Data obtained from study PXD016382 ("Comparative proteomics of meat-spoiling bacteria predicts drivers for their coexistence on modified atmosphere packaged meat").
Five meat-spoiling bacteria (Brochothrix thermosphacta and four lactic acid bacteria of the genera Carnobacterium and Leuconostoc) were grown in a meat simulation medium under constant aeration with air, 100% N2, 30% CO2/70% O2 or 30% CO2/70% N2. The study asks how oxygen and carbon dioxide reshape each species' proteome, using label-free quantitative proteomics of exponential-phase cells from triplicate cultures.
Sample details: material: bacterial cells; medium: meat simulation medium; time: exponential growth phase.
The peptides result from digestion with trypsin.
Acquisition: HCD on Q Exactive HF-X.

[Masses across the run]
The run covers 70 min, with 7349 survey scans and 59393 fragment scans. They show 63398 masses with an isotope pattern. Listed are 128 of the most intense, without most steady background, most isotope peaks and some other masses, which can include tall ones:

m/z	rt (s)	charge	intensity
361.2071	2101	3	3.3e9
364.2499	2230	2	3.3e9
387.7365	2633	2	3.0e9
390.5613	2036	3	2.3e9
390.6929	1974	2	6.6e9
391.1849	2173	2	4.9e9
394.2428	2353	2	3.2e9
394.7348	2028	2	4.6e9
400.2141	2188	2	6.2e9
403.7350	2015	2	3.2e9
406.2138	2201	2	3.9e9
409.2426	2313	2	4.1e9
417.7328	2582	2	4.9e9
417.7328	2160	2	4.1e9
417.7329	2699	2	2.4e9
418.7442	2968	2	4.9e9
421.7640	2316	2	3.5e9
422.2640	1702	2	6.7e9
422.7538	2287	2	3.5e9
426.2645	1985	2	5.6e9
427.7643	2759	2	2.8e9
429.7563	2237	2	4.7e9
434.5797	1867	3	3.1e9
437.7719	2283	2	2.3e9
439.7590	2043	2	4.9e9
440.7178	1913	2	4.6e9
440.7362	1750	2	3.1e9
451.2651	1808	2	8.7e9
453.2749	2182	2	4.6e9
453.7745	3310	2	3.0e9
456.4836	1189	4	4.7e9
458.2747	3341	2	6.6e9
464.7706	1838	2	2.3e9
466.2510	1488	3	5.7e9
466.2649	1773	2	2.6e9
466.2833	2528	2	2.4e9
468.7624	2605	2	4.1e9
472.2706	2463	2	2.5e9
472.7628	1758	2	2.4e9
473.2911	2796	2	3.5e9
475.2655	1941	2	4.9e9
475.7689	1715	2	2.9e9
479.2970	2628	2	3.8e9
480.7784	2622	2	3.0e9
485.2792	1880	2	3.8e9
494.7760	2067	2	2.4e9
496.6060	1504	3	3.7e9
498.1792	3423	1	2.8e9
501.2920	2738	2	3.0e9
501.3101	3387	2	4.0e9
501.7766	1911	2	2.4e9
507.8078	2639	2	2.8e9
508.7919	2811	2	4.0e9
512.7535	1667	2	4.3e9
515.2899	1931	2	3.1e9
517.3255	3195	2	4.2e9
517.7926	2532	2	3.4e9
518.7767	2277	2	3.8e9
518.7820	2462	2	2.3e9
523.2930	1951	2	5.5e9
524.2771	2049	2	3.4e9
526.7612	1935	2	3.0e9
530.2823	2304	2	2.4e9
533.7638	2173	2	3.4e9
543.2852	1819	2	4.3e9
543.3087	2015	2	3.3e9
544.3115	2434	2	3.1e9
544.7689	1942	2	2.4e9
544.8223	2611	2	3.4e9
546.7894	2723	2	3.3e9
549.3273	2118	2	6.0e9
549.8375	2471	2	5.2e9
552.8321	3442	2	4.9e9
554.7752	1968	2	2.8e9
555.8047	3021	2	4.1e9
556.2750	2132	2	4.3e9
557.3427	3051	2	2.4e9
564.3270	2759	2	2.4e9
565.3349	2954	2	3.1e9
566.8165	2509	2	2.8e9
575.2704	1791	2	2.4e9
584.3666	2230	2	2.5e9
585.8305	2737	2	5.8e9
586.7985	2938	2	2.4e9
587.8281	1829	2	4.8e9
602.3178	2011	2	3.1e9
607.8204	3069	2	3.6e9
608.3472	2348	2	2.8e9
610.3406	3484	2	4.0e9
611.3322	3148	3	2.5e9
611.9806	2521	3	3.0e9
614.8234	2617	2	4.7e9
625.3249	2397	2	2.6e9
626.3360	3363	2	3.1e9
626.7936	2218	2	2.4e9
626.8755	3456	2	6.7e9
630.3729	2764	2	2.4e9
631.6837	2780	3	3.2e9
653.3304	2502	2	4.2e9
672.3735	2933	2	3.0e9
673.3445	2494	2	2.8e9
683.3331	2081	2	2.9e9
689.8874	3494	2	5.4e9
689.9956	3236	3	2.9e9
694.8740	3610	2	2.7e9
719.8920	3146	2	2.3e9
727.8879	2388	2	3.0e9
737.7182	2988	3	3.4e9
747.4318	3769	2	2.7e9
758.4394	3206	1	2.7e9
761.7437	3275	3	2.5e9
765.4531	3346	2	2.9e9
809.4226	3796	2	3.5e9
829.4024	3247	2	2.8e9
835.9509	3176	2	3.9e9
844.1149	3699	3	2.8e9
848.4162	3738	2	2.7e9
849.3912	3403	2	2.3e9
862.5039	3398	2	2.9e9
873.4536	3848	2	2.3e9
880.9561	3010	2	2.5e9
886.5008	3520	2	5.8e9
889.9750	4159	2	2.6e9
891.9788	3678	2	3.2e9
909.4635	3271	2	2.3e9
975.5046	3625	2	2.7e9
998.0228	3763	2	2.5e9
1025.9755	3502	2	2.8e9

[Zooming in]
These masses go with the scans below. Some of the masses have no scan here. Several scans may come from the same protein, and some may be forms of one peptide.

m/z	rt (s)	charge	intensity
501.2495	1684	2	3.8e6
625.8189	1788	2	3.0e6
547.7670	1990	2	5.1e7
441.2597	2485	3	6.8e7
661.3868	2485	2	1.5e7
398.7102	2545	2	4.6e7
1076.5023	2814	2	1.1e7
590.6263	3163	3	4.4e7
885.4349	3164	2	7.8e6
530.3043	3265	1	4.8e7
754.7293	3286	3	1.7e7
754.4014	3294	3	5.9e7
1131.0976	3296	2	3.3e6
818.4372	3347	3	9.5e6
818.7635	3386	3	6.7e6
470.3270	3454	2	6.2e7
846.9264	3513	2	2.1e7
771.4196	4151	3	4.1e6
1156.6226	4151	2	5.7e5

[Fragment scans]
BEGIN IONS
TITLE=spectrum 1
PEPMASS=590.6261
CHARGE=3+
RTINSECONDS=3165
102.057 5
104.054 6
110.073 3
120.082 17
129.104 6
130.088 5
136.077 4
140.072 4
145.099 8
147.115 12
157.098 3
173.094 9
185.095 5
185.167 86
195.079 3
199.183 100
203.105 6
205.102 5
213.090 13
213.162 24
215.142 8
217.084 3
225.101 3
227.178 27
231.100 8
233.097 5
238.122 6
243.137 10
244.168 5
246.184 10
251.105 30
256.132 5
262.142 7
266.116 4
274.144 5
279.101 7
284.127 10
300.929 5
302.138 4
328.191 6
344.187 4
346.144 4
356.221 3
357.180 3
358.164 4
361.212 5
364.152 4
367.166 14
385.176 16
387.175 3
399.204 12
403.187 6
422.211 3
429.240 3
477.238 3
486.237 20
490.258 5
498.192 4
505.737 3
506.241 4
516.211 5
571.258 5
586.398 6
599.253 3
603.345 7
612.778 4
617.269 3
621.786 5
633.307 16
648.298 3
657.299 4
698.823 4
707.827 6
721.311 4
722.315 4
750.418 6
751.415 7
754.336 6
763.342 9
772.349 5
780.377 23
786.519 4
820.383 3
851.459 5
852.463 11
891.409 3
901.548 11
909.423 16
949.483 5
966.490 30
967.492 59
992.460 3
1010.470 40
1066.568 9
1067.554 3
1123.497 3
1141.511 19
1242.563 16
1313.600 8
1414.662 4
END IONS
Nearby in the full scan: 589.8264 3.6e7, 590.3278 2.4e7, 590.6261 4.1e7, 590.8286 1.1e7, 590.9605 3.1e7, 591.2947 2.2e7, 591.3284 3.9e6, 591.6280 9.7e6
Peptide candidates:
- IIETATMTEFFSHDK (confidence 0.99)
From: ABC-type multidrug transport system, ATPase component (C122C_1715, A0A9Q3SXB7)
Explained peaks:
  102.057 imm. E
  104.054 imm. M
  110.073 imm. H
  120.082 imm. F
  129.104 y1-H2O
  130.088 y1-NH3
  145.099 internal-TA-CO
  147.115 y1
  173.094 internal-TA
  199.183 a2
  203.105 internal-ET-CO
  205.102 internal-TM-CO
  213.090 internal-ET-H2O
  215.142 internal-IE-CO
  225.101 internal-SH
  227.178 b2
  231.100 internal-ET
  233.097 internal-TM
  243.137 internal-IE
  256.132 internal-TAT-H2O
  262.142 y2
  274.144 internal-TAT
  284.127 internal-ETA-H2O
  302.138 internal-ETA
  344.187 internal-IET
  356.221 b3
  399.204 y3
  403.187 internal-ETAT
  486.237 y4
  505.737 y8++
  506.241 y8++ M+1
  571.258 y9++
  612.778 y10-H2O++
  621.786 y10++
  633.307 y5
  648.298 y11-H2O++
  657.299 y11++
  698.823 y12-H2O++
  707.827 y12++
  772.349 y13++
  780.377 y6
  820.383 y14-NH3++
  891.409 y7-H2O
  909.423 y7
  992.460 y8-H2O
  1010.470 y8
  1123.497 y9-H2O
  1141.511 y9
  1242.563 y10
  1313.600 y11
Probable co-eluting peptide: LVDTFLEDVK, 2+, precursor 589.83. Ions: b2 213.162, y2 246.184, b3 328.191, y3 361.212, b4 429.240, y4 490.258, y5 603.345, y7 851.459, y8 966.490

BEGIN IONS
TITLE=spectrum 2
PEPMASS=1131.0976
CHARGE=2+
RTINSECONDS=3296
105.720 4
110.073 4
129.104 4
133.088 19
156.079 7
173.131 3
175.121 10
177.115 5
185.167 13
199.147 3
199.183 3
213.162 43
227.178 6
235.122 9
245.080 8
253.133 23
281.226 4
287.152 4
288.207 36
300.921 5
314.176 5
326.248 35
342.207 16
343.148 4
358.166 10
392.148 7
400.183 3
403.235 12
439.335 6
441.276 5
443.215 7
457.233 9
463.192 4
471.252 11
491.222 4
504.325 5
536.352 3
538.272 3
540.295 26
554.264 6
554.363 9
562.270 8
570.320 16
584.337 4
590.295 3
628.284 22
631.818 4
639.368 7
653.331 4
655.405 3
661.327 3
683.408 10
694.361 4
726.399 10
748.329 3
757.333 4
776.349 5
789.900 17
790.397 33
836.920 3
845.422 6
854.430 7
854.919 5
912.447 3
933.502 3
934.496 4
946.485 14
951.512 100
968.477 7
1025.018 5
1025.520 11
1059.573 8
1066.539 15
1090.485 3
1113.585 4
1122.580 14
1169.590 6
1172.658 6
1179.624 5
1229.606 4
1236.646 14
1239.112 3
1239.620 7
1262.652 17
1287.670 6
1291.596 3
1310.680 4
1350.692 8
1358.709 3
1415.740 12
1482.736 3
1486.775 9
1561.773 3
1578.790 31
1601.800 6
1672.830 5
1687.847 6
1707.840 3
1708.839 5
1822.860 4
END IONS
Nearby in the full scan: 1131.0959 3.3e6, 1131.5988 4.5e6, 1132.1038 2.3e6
Peptide candidates:
- LVILDEPMNGLDPQSVHDLR (confidence 0.99)
From: ABC-type multidrug transport system, ATPase component (C122C_1715, A0A9Q3SXB7)
Explained peaks:
  110.073 imm. H
  175.121 y1
  185.167 a2
  199.183 internal-IL-CO
  213.162 b2
  227.178 internal-IL
  245.080 internal-DE
  288.207 y2
  326.248 b3
  342.207 internal-ILD
  343.148 internal-PMN
  358.166 internal-LDE
  403.235 y3
  439.335 b4
  441.276 internal-VILD
  471.252 internal-ILDE
  536.352 b5-H2O
  540.295 y4
  554.363 b5
  628.284 internal-PMNGLD
  639.368 y5
  655.405 a6
  683.408 b6
  726.399 y6
  789.900 y14++
  845.422 y15-H2O++
  933.502 y8-H2O
  951.512 y8
  968.477 y17++
  1025.018 y18++
  1025.520 y18++ M+1
  1066.539 y9
  1122.580 prec-NH3++
  1179.624 y10
  1236.646 y11
  1310.680 b12
  1350.692 y12
  1561.773 y14-NH3
  1578.790 y14
  1707.840 y15
  1708.839 y15 M+1
  1822.860 y16

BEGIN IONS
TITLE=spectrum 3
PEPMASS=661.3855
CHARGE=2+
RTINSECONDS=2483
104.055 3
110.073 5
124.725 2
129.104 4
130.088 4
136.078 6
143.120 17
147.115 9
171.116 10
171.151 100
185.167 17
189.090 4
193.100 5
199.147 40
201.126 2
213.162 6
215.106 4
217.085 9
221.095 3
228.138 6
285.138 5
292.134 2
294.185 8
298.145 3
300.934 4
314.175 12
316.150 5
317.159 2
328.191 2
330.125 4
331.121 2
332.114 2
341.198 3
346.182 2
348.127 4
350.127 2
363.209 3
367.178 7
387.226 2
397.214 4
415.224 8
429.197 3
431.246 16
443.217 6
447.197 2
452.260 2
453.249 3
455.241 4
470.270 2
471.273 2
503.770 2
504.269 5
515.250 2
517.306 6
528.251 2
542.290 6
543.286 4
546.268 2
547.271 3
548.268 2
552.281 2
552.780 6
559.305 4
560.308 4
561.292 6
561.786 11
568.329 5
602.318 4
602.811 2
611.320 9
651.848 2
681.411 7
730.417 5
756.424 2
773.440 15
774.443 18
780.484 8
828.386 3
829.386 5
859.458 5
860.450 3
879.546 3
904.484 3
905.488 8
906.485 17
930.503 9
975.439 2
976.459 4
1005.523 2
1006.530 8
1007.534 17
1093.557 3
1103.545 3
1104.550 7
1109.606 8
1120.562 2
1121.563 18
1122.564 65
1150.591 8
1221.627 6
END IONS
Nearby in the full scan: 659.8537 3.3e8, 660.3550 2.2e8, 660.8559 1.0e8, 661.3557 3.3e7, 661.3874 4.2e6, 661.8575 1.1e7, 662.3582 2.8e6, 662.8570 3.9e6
Peptide candidates:
- LVDDVVIINHGK (confidence 0.90)
From: ABC-type multidrug transport system, ATPase component (C122C_1715, A0A9Q3SXB7)
Explained peaks:
  110.073 imm. H
  129.104 y1-H2O
  130.088 y1-NH3
  147.115 y1
  185.167 a2
  213.162 b2
  328.191 b3
  341.198 y3
  443.217 b4
  455.241 y4
  542.290 b5
  568.329 y5
  681.411 y6
  780.484 y7
  879.546 y8
  1109.606 y10
Probable co-eluting peptide: VVDTMITQHFK, 2+, precursor 659.85. Ions: b2 199.147, y2 294.185, b3 314.175, b4 415.224, y3 431.246, b5 546.268, y4 559.305, y6 773.440, y7 904.484, y9 1120.562

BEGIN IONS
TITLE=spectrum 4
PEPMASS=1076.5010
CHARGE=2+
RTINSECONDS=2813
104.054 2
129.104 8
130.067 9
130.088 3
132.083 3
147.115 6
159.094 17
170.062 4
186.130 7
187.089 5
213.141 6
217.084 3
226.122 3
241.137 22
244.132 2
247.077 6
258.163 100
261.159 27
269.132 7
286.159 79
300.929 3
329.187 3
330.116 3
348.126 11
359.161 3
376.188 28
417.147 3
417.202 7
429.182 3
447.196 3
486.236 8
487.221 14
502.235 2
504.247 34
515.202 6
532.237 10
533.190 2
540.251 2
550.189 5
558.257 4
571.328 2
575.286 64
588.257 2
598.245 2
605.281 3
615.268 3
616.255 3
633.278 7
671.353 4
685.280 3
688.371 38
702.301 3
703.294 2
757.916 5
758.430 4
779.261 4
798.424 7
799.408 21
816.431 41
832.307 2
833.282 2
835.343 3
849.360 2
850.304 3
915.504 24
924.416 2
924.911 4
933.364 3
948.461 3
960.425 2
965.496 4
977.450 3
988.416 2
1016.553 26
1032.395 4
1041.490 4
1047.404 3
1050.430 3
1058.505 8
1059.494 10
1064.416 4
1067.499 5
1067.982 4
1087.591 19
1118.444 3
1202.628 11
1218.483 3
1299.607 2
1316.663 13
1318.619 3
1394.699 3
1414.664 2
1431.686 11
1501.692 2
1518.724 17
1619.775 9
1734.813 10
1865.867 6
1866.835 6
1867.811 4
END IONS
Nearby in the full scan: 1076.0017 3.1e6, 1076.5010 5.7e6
Peptide candidates:
- WVMDTSDNDATVQLAQDNK as its M+1 isotope (confidence 0.99)
From: ABC-type multidrug transport system, ATPase component (C122C_1715, A0A9Q3SXB7)
Explained peaks:
  104.054 imm. M
  129.104 y1-H2O
  130.088 y1-NH3
  147.115 y1
  159.094 imm. W
  217.084 internal-DT
  244.132 y2-NH3
  247.077 internal-MD
  258.163 a2
  261.159 y2
  286.159 b2
  329.187 internal-TVQ
  330.116 internal-MDT-H2O
  348.126 internal-MDT
  359.161 y3-NH3
  376.188 y3
  417.202 b3
  447.196 internal-VMDT
  486.236 y4-H2O
  487.221 y4-NH3
  504.247 y4
  558.257 y5-NH3
  575.286 y5
  605.281 a5
  615.268 b5-H2O
  633.278 b5
  688.371 y6
  702.301 b6-H2O
  798.424 y7-H2O
  799.408 y7-NH3
  816.431 y7
  835.343 b7
  915.504 y8
  924.416 y17-H2O++
  924.911 y17-NH3++
  1016.553 y9
  1064.416 b9
  1087.591 y10
  1202.628 y11
  1218.483 b11-H2O
  1316.663 y12
  1414.664 y13-NH3
  1431.686 y13
  1501.692 y14-NH3
  1518.724 y14
  1619.775 y15
  1734.813 y16

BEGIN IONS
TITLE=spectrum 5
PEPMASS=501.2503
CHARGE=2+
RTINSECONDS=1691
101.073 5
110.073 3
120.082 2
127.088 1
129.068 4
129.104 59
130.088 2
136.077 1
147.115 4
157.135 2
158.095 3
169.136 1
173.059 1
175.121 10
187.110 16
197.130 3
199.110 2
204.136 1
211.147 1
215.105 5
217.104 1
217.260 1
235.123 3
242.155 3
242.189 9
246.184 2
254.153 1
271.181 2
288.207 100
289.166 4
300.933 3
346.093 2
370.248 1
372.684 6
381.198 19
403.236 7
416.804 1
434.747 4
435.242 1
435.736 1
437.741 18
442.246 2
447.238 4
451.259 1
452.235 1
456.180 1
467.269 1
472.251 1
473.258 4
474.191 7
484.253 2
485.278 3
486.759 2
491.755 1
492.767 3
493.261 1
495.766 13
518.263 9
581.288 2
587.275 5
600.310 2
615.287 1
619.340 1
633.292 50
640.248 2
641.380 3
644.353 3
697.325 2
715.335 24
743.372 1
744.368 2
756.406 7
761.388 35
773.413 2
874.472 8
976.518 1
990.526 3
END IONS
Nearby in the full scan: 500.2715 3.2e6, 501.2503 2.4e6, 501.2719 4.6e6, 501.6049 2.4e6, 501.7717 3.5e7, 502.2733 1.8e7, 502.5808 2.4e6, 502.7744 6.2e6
Peptide candidates: not identified

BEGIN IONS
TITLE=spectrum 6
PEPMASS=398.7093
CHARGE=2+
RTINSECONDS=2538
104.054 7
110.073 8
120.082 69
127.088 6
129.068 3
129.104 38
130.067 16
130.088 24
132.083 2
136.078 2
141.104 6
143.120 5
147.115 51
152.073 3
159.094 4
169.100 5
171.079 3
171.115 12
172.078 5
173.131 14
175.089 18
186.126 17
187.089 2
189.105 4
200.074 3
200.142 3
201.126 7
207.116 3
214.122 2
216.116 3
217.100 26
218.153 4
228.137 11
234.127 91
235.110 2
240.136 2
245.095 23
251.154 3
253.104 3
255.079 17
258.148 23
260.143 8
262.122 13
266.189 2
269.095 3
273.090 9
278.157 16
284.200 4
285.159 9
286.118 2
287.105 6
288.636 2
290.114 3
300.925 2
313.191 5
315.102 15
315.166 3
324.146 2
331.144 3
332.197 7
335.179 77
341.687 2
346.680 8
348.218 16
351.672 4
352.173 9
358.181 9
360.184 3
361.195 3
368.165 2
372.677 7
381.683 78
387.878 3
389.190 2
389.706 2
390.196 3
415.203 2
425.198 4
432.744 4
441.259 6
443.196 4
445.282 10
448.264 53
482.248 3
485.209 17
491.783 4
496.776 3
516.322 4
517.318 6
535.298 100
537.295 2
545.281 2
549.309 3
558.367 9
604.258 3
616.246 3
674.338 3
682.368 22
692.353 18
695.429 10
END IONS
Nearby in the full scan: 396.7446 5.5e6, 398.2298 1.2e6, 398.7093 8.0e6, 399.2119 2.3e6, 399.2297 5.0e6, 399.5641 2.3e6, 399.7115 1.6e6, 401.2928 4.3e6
Peptide candidates:
- NFSLGMK (confidence 0.99)
From: ABC-type multidrug transport system, ATPase component (C122C_1715, A0A9Q3SXB7)
Explained peaks:
  104.054 imm. M
  120.082 imm. F
  129.104 y1-H2O
  130.088 y1-NH3
  143.120 internal-LG-CO
  147.115 y1
  171.115 internal-LG
  173.131 internal-SL-CO
  201.126 internal-SL
  207.116 internal-FS-CO
  217.100 internal-FS-H2O
  234.127 a2
  235.110 internal-FS
  240.136 internal-SLG-H2O
  245.095 b2-NH3
  258.148 internal-SLG
  262.122 b2
  278.157 y2
  331.144 b3-H2O
  335.179 y3
  341.687 y6++
  389.190 internal-SLGM
  389.706 prec-H2O++
  390.196 prec-NH3++
  448.264 y4
  535.298 y5
  682.368 y6
Probable co-eluting peptide: NVTWHIINAK, 3+, precursor 399.23. Ions: b2 214.122, y2 218.153, y3 332.197, y4 445.282, y5 558.367, y6 695.429

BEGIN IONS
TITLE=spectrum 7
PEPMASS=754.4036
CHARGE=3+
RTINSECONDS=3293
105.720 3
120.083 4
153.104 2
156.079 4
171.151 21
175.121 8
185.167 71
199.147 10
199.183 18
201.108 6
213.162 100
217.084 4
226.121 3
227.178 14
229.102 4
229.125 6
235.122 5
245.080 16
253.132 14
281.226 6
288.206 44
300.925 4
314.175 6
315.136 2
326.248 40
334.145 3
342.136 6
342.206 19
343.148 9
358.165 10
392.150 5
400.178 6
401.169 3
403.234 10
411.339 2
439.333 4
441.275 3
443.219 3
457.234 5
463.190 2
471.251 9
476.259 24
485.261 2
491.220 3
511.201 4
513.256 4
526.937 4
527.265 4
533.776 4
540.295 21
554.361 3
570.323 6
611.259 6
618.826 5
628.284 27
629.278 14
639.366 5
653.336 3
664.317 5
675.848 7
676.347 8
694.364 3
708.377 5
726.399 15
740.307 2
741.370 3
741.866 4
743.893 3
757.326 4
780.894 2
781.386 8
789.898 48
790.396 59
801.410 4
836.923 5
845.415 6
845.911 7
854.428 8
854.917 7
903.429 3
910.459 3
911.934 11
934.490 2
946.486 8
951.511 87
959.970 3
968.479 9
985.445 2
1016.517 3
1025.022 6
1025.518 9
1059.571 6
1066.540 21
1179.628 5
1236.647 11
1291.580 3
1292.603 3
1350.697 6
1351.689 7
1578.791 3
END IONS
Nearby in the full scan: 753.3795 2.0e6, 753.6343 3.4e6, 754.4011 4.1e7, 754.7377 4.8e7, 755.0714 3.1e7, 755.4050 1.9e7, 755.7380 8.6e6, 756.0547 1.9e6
Same neutral mass as scan 2, in a different charge state and at about the same time. The peaks in common include scan 2's y9, y10, y11, y12, y14, y14++, y17++ and y18++.
Peptide candidates:
- LVILDEPMNGLDPQSVHDLR (confidence 0.99)
From: ABC-type multidrug transport system, ATPase component (C122C_1715, A0A9Q3SXB7)
Explained peaks:
  175.121 y1
  185.167 a2
  199.183 internal-IL-CO
  201.108 internal-PM-CO
  213.162 b2
  217.084 internal-DE-CO
  226.121 internal-PQ
  227.178 internal-IL
  229.102 internal-PM
  245.080 internal-DE
  288.206 y2
  326.248 b3
  342.136 internal-DEP
  342.206 internal-ILD
  343.148 internal-PMN
  358.165 internal-LDE
  403.234 y3
  411.339 a4
  439.333 b4
  441.275 internal-VILD
  471.251 internal-ILDE
  476.259 y8++
  513.256 internal-PMNGL
  533.776 y9++
  540.295 y4
  554.361 b5
  618.826 y11++
  628.284 internal-PMNGLD
  639.366 y5
  664.317 internal-PQSVHD
  675.848 y12++
  676.347 y12++ M+1
  726.399 y6
  741.370 y13++
  741.866 y13++ M+1
  780.894 y14-H2O++
  781.386 y14-NH3++
  789.898 y14++
  790.396 y14++ M+1
  845.415 y15-H2O++
  845.911 y15-NH3++
  903.429 y16-NH3++
  911.934 y16++
  934.490 y8-NH3
  951.511 y8
  959.970 y17-NH3++
  968.479 y17++
  1025.022 y18++
  1025.518 y18++ M+1
  1066.540 y9
  1179.628 y10
  1236.647 y11
  1350.697 y12
  1351.689 y12 M+1
  1578.791 y14

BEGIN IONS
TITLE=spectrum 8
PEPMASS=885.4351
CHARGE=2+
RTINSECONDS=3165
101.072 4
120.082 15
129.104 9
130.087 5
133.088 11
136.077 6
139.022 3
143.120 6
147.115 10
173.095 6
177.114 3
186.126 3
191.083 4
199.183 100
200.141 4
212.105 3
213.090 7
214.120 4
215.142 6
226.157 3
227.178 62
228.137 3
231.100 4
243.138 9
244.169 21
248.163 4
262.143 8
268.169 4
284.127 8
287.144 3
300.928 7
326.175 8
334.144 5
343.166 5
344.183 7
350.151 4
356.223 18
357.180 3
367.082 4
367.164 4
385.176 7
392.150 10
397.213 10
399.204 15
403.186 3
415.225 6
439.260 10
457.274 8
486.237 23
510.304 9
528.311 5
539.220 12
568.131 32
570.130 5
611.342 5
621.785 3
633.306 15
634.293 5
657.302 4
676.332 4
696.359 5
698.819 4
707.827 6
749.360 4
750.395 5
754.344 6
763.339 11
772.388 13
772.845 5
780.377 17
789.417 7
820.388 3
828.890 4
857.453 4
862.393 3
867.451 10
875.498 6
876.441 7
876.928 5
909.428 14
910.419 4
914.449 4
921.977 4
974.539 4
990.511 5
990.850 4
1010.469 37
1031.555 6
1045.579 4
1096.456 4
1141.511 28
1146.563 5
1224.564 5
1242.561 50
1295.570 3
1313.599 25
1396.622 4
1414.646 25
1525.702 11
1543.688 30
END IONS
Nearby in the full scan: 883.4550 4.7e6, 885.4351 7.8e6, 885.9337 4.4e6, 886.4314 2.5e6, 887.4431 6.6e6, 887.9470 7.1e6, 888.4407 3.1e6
The same neutral mass as scan 1, in a different charge state and at about the same time. Shared peaks include that scan's y7, y8, y9, y10, y10++, y11, y11++ and y12++.
Peptide candidates:
- IIETATMTEFFSHDK (confidence 0.99)
From: ABC-type multidrug transport system, ATPase component (C122C_1715, A0A9Q3SXB7)
Explained peaks:
  120.082 imm. F
  129.104 y1-H2O
  130.087 y1-NH3
  147.115 y1
  173.095 internal-TA
  199.183 a2
  213.090 internal-ET-H2O
  215.142 internal-IE-CO
  227.178 b2
  231.100 internal-ET
  243.138 internal-IE
  262.143 y2
  326.175 internal-IET-H2O
  344.183 internal-IET
  356.223 b3
  399.204 y3
  403.186 internal-ETAT
  415.225 internal-IETA
  439.260 b4-H2O
  457.274 b4
  486.237 y4
  510.304 b5-H2O
  528.311 b5
  611.342 b6-H2O
  621.785 y10++
  633.306 y5
  657.302 y11++
  698.819 y12-H2O++
  707.827 y12++
  780.377 y6
  820.388 y14-NH3++
  828.890 y14++
  876.928 prec-NH3++
  909.428 y7
  1010.469 y8
  1141.511 y9
  1242.561 y10
  1313.599 y11
  1414.646 y12
  1543.688 y13

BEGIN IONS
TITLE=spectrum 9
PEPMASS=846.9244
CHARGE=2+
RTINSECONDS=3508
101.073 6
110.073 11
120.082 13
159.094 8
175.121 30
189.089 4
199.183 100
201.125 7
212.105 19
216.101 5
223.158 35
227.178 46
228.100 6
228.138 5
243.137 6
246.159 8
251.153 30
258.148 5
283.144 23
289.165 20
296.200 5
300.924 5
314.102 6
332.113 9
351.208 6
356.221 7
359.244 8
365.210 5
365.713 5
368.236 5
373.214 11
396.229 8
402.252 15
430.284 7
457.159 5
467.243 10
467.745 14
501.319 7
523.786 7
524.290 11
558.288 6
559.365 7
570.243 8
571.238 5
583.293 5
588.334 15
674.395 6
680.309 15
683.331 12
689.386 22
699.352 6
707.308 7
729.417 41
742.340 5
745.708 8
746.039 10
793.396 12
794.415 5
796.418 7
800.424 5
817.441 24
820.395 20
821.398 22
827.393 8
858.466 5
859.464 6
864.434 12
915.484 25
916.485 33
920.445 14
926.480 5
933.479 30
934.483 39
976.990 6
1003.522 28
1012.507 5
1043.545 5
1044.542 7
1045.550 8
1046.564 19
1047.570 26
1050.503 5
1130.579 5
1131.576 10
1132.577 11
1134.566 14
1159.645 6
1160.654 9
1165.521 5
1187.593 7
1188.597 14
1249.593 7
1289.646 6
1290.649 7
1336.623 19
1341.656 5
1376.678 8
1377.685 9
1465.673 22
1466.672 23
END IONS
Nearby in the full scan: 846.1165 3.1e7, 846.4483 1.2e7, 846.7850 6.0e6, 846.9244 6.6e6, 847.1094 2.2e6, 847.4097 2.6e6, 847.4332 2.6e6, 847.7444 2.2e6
Peptide candidates: unassigned

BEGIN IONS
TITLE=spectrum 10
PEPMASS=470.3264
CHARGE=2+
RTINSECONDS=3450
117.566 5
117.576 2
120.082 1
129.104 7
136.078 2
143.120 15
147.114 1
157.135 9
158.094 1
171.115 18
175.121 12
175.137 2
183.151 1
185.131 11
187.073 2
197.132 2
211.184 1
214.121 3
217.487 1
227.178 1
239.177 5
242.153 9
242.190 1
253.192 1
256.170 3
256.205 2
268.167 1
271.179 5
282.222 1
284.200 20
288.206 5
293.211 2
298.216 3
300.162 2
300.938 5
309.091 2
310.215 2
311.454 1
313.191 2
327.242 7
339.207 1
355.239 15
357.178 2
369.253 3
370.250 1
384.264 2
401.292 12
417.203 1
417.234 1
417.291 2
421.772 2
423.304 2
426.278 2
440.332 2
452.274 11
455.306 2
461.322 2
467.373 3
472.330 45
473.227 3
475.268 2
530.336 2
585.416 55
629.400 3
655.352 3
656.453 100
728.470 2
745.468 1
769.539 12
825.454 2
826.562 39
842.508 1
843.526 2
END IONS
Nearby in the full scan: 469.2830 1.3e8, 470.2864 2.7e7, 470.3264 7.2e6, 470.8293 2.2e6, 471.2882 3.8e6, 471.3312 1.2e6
Peptide candidates:
- LGIAIALIR (confidence 0.99)
From: ABC-type multidrug transport system, ATPase component (C122C_1715, A0A9Q3SXB7)
Explained peaks:
  143.120 a2
  157.135 internal-IA-CO
  158.094 y1-NH3
  171.115 b2
  175.121 y1
  185.131 internal-IA
  227.178 internal-LI
  242.153 internal-GIA
  256.170 internal-AIA
  256.205 a3
  271.179 y2-NH3
  284.200 b3
  288.206 y2
  293.211 y5++
  298.216 internal-IAI
  327.242 a4
  355.239 b4
  369.253 internal-IAIA
  384.264 y3-NH3
  401.292 y3
  455.306 y4-NH3
  461.322 prec-H2O++
  472.330 y4
  585.416 y5
  656.453 y6
  769.539 y7
  826.562 y8

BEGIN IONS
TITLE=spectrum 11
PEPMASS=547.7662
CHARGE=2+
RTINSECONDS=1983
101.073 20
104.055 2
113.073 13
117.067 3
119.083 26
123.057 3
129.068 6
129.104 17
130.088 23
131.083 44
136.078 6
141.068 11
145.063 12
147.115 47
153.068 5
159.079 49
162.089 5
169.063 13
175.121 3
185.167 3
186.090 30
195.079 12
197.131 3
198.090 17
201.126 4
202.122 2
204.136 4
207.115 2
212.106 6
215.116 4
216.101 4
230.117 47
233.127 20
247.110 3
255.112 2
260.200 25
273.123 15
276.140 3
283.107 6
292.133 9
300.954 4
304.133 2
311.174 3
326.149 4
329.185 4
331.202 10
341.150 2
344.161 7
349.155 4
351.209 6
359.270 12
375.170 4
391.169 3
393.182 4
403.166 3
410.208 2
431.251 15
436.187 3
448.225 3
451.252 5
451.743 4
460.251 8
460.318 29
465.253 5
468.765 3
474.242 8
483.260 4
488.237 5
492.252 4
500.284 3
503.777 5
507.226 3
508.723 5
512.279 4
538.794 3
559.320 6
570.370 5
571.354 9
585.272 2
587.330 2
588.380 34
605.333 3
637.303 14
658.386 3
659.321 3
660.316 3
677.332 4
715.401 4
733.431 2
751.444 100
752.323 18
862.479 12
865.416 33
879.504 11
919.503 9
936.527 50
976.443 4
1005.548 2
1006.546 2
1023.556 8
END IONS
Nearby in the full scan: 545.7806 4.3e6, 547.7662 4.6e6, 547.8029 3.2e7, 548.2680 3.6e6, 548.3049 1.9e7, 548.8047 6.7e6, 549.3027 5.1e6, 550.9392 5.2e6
Peptide candidates:
- TQIDGDNFGK (confidence 0.99)
From: ABC-type multidrug transport system, ATPase component (C122C_1715, A0A9Q3SXB7)
Explained peaks:
  101.073 imm. Q
  129.104 y1-H2O
  130.088 y1-NH3
  147.115 y1
  202.122 a2
  204.136 y2
  212.106 b2-H2O
  230.117 b2
  351.209 y3
  448.225 y4-NH3
  465.253 y4
  488.237 y9-H2O++
  637.303 y6
  752.323 y7
  865.416 y8
  976.443 y9-NH3
Probable co-eluting peptide: ASGQYQTVIK, 2+, precursor 547.80. Ions: b2 159.079, b3 216.101, y2 260.200, b4 344.161, y3 359.270, y4 460.318, b5 507.226, y5 588.380, y6 751.444, y7 879.504, y8 936.527, y9 1023.556

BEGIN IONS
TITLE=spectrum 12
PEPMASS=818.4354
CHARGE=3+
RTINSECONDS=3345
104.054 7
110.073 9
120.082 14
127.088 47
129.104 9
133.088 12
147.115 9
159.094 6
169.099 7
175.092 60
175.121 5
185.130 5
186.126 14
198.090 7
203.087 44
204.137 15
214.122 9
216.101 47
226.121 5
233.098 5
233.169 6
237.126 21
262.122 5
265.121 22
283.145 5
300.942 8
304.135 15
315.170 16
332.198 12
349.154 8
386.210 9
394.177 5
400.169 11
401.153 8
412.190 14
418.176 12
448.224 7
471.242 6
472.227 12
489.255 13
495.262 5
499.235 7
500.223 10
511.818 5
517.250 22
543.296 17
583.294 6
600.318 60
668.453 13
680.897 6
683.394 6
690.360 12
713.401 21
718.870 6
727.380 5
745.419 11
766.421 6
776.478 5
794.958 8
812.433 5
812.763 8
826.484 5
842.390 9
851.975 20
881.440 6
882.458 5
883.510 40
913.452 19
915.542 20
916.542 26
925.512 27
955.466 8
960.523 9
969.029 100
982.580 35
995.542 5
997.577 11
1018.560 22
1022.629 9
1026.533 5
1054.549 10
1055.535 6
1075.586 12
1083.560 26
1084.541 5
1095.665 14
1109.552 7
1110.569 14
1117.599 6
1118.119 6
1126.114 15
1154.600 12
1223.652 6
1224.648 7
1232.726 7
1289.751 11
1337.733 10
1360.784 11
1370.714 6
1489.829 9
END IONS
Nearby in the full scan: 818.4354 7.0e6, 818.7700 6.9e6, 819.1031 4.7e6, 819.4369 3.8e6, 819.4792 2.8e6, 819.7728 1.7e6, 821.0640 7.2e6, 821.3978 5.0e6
Peptide candidates:
- AMTNVSFNVEAGHIVGLIGPNGAGK (confidence 0.99)
From: ABC-type multidrug transport system, ATPase component (C122C_1715, A0A9Q3SXB7)
Explained peaks:
  104.054 imm. M
  110.073 imm. H
  120.082 imm. F
  129.104 y1-H2O
  147.115 y1
  175.092 a2
  186.126 y2-H2O
  198.090 internal-TN-H2O
  203.087 b2
  204.137 y2
  214.122 internal-NV
  216.101 internal-TN
  233.098 internal-MT
  262.122 internal-FN
  304.135 b3
  315.170 y4-NH3
  332.198 y4
  349.154 internal-SFN
  400.169 b4-H2O
  401.153 b4-NH3
  418.176 b4
  448.224 internal-NVSF
  489.255 a5
  499.235 b5-H2O
  500.223 b5-NH3
  517.250 b5
  543.296 y6
  583.294 y7-NH3
  600.318 y7
  680.897 y15++
  713.401 y8
  745.419 y16++
  794.958 y17++
  812.433 prec-H2O+++
  812.763 prec-NH3+++
  826.484 y9
  851.975 y18++
  883.510 y10
  925.512 y19++
  960.523 y20-NH3++
  969.029 y20++
  982.580 y11
  1018.560 y21++
  1075.586 y22++
  1095.665 y12
  1117.599 y23-NH3++
  1126.114 y23++
  1232.726 y13
  1289.751 y14
  1360.784 y15
  1489.829 y16

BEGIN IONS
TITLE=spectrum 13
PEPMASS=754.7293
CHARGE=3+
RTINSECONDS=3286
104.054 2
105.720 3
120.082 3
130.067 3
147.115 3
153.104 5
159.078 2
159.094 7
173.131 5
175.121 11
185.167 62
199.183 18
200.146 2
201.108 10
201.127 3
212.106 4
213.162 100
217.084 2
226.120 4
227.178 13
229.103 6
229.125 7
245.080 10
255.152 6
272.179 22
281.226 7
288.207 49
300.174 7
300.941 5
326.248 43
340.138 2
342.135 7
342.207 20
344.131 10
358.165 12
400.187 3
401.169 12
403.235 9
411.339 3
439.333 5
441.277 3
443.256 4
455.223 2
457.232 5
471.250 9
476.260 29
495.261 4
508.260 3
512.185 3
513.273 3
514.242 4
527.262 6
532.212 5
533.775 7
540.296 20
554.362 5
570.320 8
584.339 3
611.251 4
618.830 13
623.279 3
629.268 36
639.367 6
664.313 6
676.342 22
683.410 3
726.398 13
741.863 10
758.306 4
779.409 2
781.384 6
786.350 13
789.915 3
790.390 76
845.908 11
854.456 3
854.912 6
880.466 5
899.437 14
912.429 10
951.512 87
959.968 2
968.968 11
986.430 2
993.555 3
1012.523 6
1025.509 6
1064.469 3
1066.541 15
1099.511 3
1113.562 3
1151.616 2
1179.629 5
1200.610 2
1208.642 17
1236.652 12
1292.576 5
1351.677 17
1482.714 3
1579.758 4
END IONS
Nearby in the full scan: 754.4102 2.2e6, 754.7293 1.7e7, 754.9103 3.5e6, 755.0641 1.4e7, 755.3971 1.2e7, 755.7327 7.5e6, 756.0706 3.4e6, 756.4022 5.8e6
Relative to scan 7, this peptide measures about 0.98 Da heavier. The peaks in common include scan 7's y6, y8, y8++, y9, y9++, y10, y11 and y11++. Shifted by that mass, divided by the ion's charge: scan 7's y12 to 1351.677, y12++ to 676.342, y13++ to 741.863, y14++ to 790.390, y16++ to 912.429.
Peptide candidates:
- LVILDEPMN(deam)GLDPQSVHDLR (confidence 0.99)
From: ABC-type multidrug transport system, ATPase component (C122C_1715, A0A9Q3SXB7)
Explained peaks:
  104.054 imm. M
  175.121 y1
  185.167 a2
  199.183 internal-IL-CO
  201.108 internal-PM-CO
  213.162 b2
  217.084 internal-DE-CO
  226.120 internal-PQ
  227.178 internal-IL
  229.103 internal-PM
  245.080 internal-DE
  288.207 y2
  326.248 b3
  342.135 internal-DEP
  342.207 internal-ILD
  344.131 internal-PMN(deam)
  358.165 internal-LDE
  401.169 internal-N(deam)GLD
  403.235 y3
  411.339 a4
  439.333 b4
  441.277 internal-VILD
  471.250 internal-ILDE
  476.260 y8++
  514.242 internal-PMN(deam)GL
  533.775 y9++
  540.296 y4
  554.362 b5
  618.830 y11++
  629.268 internal-PMN(deam)GLD
  639.367 y5
  664.313 internal-PQSVHD
  676.342 y12++
  683.410 b6
  726.398 y6
  741.863 y13++
  781.384 y14-H2O++
  790.390 y14++
  845.908 y15-H2O++
  854.456 y7
  854.912 y15++
  912.429 y16++
  951.512 y8
  959.968 y17-H2O++
  968.968 y17++
  1025.509 y18++
  1066.541 y9
  1179.629 y10
  1236.652 y11
  1351.677 y12
  1482.714 y13

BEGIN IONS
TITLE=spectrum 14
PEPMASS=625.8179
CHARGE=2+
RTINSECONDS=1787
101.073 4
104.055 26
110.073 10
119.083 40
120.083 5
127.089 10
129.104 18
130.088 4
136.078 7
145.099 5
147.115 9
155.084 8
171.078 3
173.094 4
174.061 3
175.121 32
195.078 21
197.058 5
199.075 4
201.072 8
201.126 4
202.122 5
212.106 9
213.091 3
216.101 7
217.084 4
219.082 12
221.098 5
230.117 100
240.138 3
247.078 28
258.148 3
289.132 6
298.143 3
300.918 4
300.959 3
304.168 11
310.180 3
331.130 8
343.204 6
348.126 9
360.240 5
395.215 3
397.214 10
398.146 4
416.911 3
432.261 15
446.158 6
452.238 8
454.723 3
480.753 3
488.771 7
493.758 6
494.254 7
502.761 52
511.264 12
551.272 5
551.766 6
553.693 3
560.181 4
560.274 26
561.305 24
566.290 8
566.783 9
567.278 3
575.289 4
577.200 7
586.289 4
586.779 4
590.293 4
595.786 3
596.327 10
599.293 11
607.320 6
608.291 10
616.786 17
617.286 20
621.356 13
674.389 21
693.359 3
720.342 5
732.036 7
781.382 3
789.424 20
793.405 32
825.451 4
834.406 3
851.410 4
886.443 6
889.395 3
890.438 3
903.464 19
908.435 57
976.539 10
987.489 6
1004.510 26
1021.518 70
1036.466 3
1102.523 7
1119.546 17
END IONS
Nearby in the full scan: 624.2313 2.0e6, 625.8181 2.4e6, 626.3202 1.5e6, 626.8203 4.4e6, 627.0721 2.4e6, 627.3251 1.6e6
Against scan 11, the neutral mass is about 156.10 Da heavier. Recurring here: that scan's b2. Moved by the same mass: that scan's y2 to 360.240 (y3 here), y4 to 621.356 (y5 here), y6 to 793.405 (y7 here), y7 to 908.435 (y8 here), y8 to 1021.518 (y9 here).
Peptide candidates:
- TQIDGDNFGKR (confidence 0.99)
From: ABC-type multidrug transport system, ATPase component (C122C_1715, A0A9Q3SXB7)
Explained peaks:
  101.073 imm. Q
  120.083 imm. F
  175.121 y1
  202.122 a2
  212.106 b2-H2O
  213.091 b2-NH3
  230.117 b2
  343.204 b3
  360.240 y3
  454.723 y8++
  511.264 y9++
  566.290 y10-H2O++
  566.783 y10-NH3++
  575.289 y10++
  621.356 y5
  793.405 y7
  908.435 y8
  1021.518 y9

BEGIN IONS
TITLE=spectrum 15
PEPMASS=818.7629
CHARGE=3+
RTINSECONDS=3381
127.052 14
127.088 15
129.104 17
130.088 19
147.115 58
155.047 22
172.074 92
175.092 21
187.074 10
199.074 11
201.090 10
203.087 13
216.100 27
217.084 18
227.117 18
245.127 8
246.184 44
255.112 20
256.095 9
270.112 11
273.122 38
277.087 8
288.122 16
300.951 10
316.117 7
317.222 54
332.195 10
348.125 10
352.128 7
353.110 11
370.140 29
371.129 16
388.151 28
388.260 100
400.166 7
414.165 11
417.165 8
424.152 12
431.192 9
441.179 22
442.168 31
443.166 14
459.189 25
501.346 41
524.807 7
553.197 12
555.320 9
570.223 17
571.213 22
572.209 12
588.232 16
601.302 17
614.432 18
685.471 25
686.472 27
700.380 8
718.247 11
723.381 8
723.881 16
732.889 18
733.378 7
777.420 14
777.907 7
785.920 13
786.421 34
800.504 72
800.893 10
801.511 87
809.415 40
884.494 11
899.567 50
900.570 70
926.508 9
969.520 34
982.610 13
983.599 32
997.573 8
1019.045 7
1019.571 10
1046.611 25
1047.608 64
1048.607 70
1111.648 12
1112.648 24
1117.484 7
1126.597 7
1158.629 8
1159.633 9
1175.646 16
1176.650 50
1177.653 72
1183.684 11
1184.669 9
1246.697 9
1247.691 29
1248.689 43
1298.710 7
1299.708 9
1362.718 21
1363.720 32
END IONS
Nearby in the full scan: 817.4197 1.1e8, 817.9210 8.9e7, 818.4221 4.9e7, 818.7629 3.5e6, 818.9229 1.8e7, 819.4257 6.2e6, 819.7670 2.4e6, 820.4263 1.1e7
Compared with scan 12, the neutral mass is about 0.98 Da heavier. The peaks in common include scan 12's b2, y1 and y4. Moved by the same mass, divided by the ion's charge: scan 12's y7 to 601.302, y10 to 884.494, y20++ to 969.520, y21++ to 1019.045, y23++ to 1126.597.
Peptide candidates:
- AMTNVSFNVEAGHIVGLIGPN(deam)GAGK (confidence 0.60)
From: ABC-type multidrug transport system, ATPase component (C122C_1715, A0A9Q3SXB7), if the peptide is right
Explained peaks:
  129.104 y1-H2O
  130.088 y1-NH3
  147.115 y1
  175.092 a2
  203.087 b2
  332.195 y4
  400.166 b4-H2O
  601.302 y7
  884.494 y10
  969.520 y20++
  1019.045 y21++
  1126.597 y23++

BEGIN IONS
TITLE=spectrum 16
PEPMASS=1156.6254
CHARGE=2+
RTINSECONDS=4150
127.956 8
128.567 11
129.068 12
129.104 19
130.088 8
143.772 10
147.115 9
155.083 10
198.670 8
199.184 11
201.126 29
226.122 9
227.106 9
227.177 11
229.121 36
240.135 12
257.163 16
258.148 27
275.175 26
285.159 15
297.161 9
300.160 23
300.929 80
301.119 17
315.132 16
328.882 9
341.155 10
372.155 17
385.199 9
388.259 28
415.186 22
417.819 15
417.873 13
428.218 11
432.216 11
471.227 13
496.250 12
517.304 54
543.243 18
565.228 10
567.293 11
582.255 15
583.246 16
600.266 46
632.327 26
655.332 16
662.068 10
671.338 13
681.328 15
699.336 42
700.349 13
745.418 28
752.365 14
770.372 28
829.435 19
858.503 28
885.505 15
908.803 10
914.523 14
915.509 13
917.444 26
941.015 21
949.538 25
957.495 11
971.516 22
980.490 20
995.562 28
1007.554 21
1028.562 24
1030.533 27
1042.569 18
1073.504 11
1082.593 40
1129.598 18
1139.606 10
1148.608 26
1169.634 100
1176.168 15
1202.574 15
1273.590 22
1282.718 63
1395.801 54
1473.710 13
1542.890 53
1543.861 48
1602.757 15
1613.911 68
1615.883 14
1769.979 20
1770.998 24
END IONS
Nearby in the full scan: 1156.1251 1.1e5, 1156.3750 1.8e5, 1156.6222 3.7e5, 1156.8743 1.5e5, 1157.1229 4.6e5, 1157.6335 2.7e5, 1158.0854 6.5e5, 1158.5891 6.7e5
Peptide candidates:
- DLADQGVAFLISSHLLDELQK (confidence 0.99)
From: ABC-type multidrug transport system, ATPase component (C122C_1715, A0A9Q3SXB7)
Explained peaks:
  129.104 y1-H2O
  130.088 y1-NH3
  147.115 y1
  199.184 internal-LI-CO
  201.126 a2
  227.177 internal-LI
  229.121 b2
  257.163 y2-H2O
  258.148 y2-NH3
  275.175 y2
  285.159 internal-QGV
  300.160 b3
  301.119 internal-DQG
  315.132 internal-ADQ
  372.155 internal-ADQG
  388.259 y3
  415.186 b4
  428.218 internal-LADQ
  517.304 y4
  543.243 b5
  582.255 b6-H2O
  583.246 b6-NH3
  600.266 b6
  632.327 y5
  681.328 b7-H2O
  699.336 b7
  745.418 y6
  752.365 b8-H2O
  770.372 b8
  858.503 y7
  885.505 y16++
  917.444 b9
  941.015 y17-NH3++
  949.538 y17++
  995.562 y8
  1030.533 b10
  1042.569 y19++
  1082.593 y9
  1169.634 y10
  1282.718 y11
  1395.801 y12
  1542.890 y13
  1613.911 y14
  1769.979 y16

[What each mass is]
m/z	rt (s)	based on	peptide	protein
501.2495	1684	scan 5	unknown	-
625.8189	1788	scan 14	TQIDGDNFGKR	ABC-type multidrug transport system, ATPase component (A0A9Q3SXB7)
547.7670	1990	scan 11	TQIDGDNFGK	ABC-type multidrug transport system, ATPase component (A0A9Q3SXB7)
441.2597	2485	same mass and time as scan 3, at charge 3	LVDDVVIINHGK	ABC-type multidrug transport system, ATPase component (A0A9Q3SXB7)
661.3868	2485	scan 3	LVDDVVIINHGK	ABC-type multidrug transport system, ATPase component (A0A9Q3SXB7)
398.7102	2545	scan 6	NFSLGMK	ABC-type multidrug transport system, ATPase component (A0A9Q3SXB7)
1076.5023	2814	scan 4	WVMDTSDNDATVQLAQDNK as its M+1 isotope	ABC-type multidrug transport system, ATPase component (A0A9Q3SXB7)
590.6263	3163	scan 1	IIETATMTEFFSHDK	ABC-type multidrug transport system, ATPase component (A0A9Q3SXB7)
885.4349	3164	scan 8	IIETATMTEFFSHDK	ABC-type multidrug transport system, ATPase component (A0A9Q3SXB7)
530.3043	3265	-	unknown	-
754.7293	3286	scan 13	LVILDEPMN(deam)GLDPQSVHDLR	ABC-type multidrug transport system, ATPase component (A0A9Q3SXB7)
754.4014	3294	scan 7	LVILDEPMNGLDPQSVHDLR	ABC-type multidrug transport system, ATPase component (A0A9Q3SXB7)
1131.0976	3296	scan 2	LVILDEPMNGLDPQSVHDLR	ABC-type multidrug transport system, ATPase component (A0A9Q3SXB7)
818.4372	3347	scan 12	AMTNVSFNVEAGHIVGLIGPNGAGK	ABC-type multidrug transport system, ATPase component (A0A9Q3SXB7)
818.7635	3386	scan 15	AMTNVSFNVEAGHIVGLIGPN(deam)GAGK (uncertain)	ABC-type multidrug transport system, ATPase component (A0A9Q3SXB7), if the peptide is right
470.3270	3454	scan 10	LGIAIALIR	ABC-type multidrug transport system, ATPase component (A0A9Q3SXB7)
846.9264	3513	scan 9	unknown	-
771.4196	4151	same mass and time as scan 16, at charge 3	DLADQGVAFLISSHLLDELQK	ABC-type multidrug transport system, ATPase component (A0A9Q3SXB7)
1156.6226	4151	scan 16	DLADQGVAFLISSHLLDELQK	ABC-type multidrug transport system, ATPase component (A0A9Q3SXB7)

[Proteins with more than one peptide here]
- Scans 1, 2, 3, 4, 6, 7, 8, 10, 11, 12, 13, 14 and 16: 10 peptides of ABC-type multidrug transport system, ATPase component (C122C_1715, A0A9Q3SXB7). These scans cover residues 18-42, 117-127, 131-137, 140-148, 152-171, 176-223 and 226-244 of its 301 residues. Scan 15 may belong here too.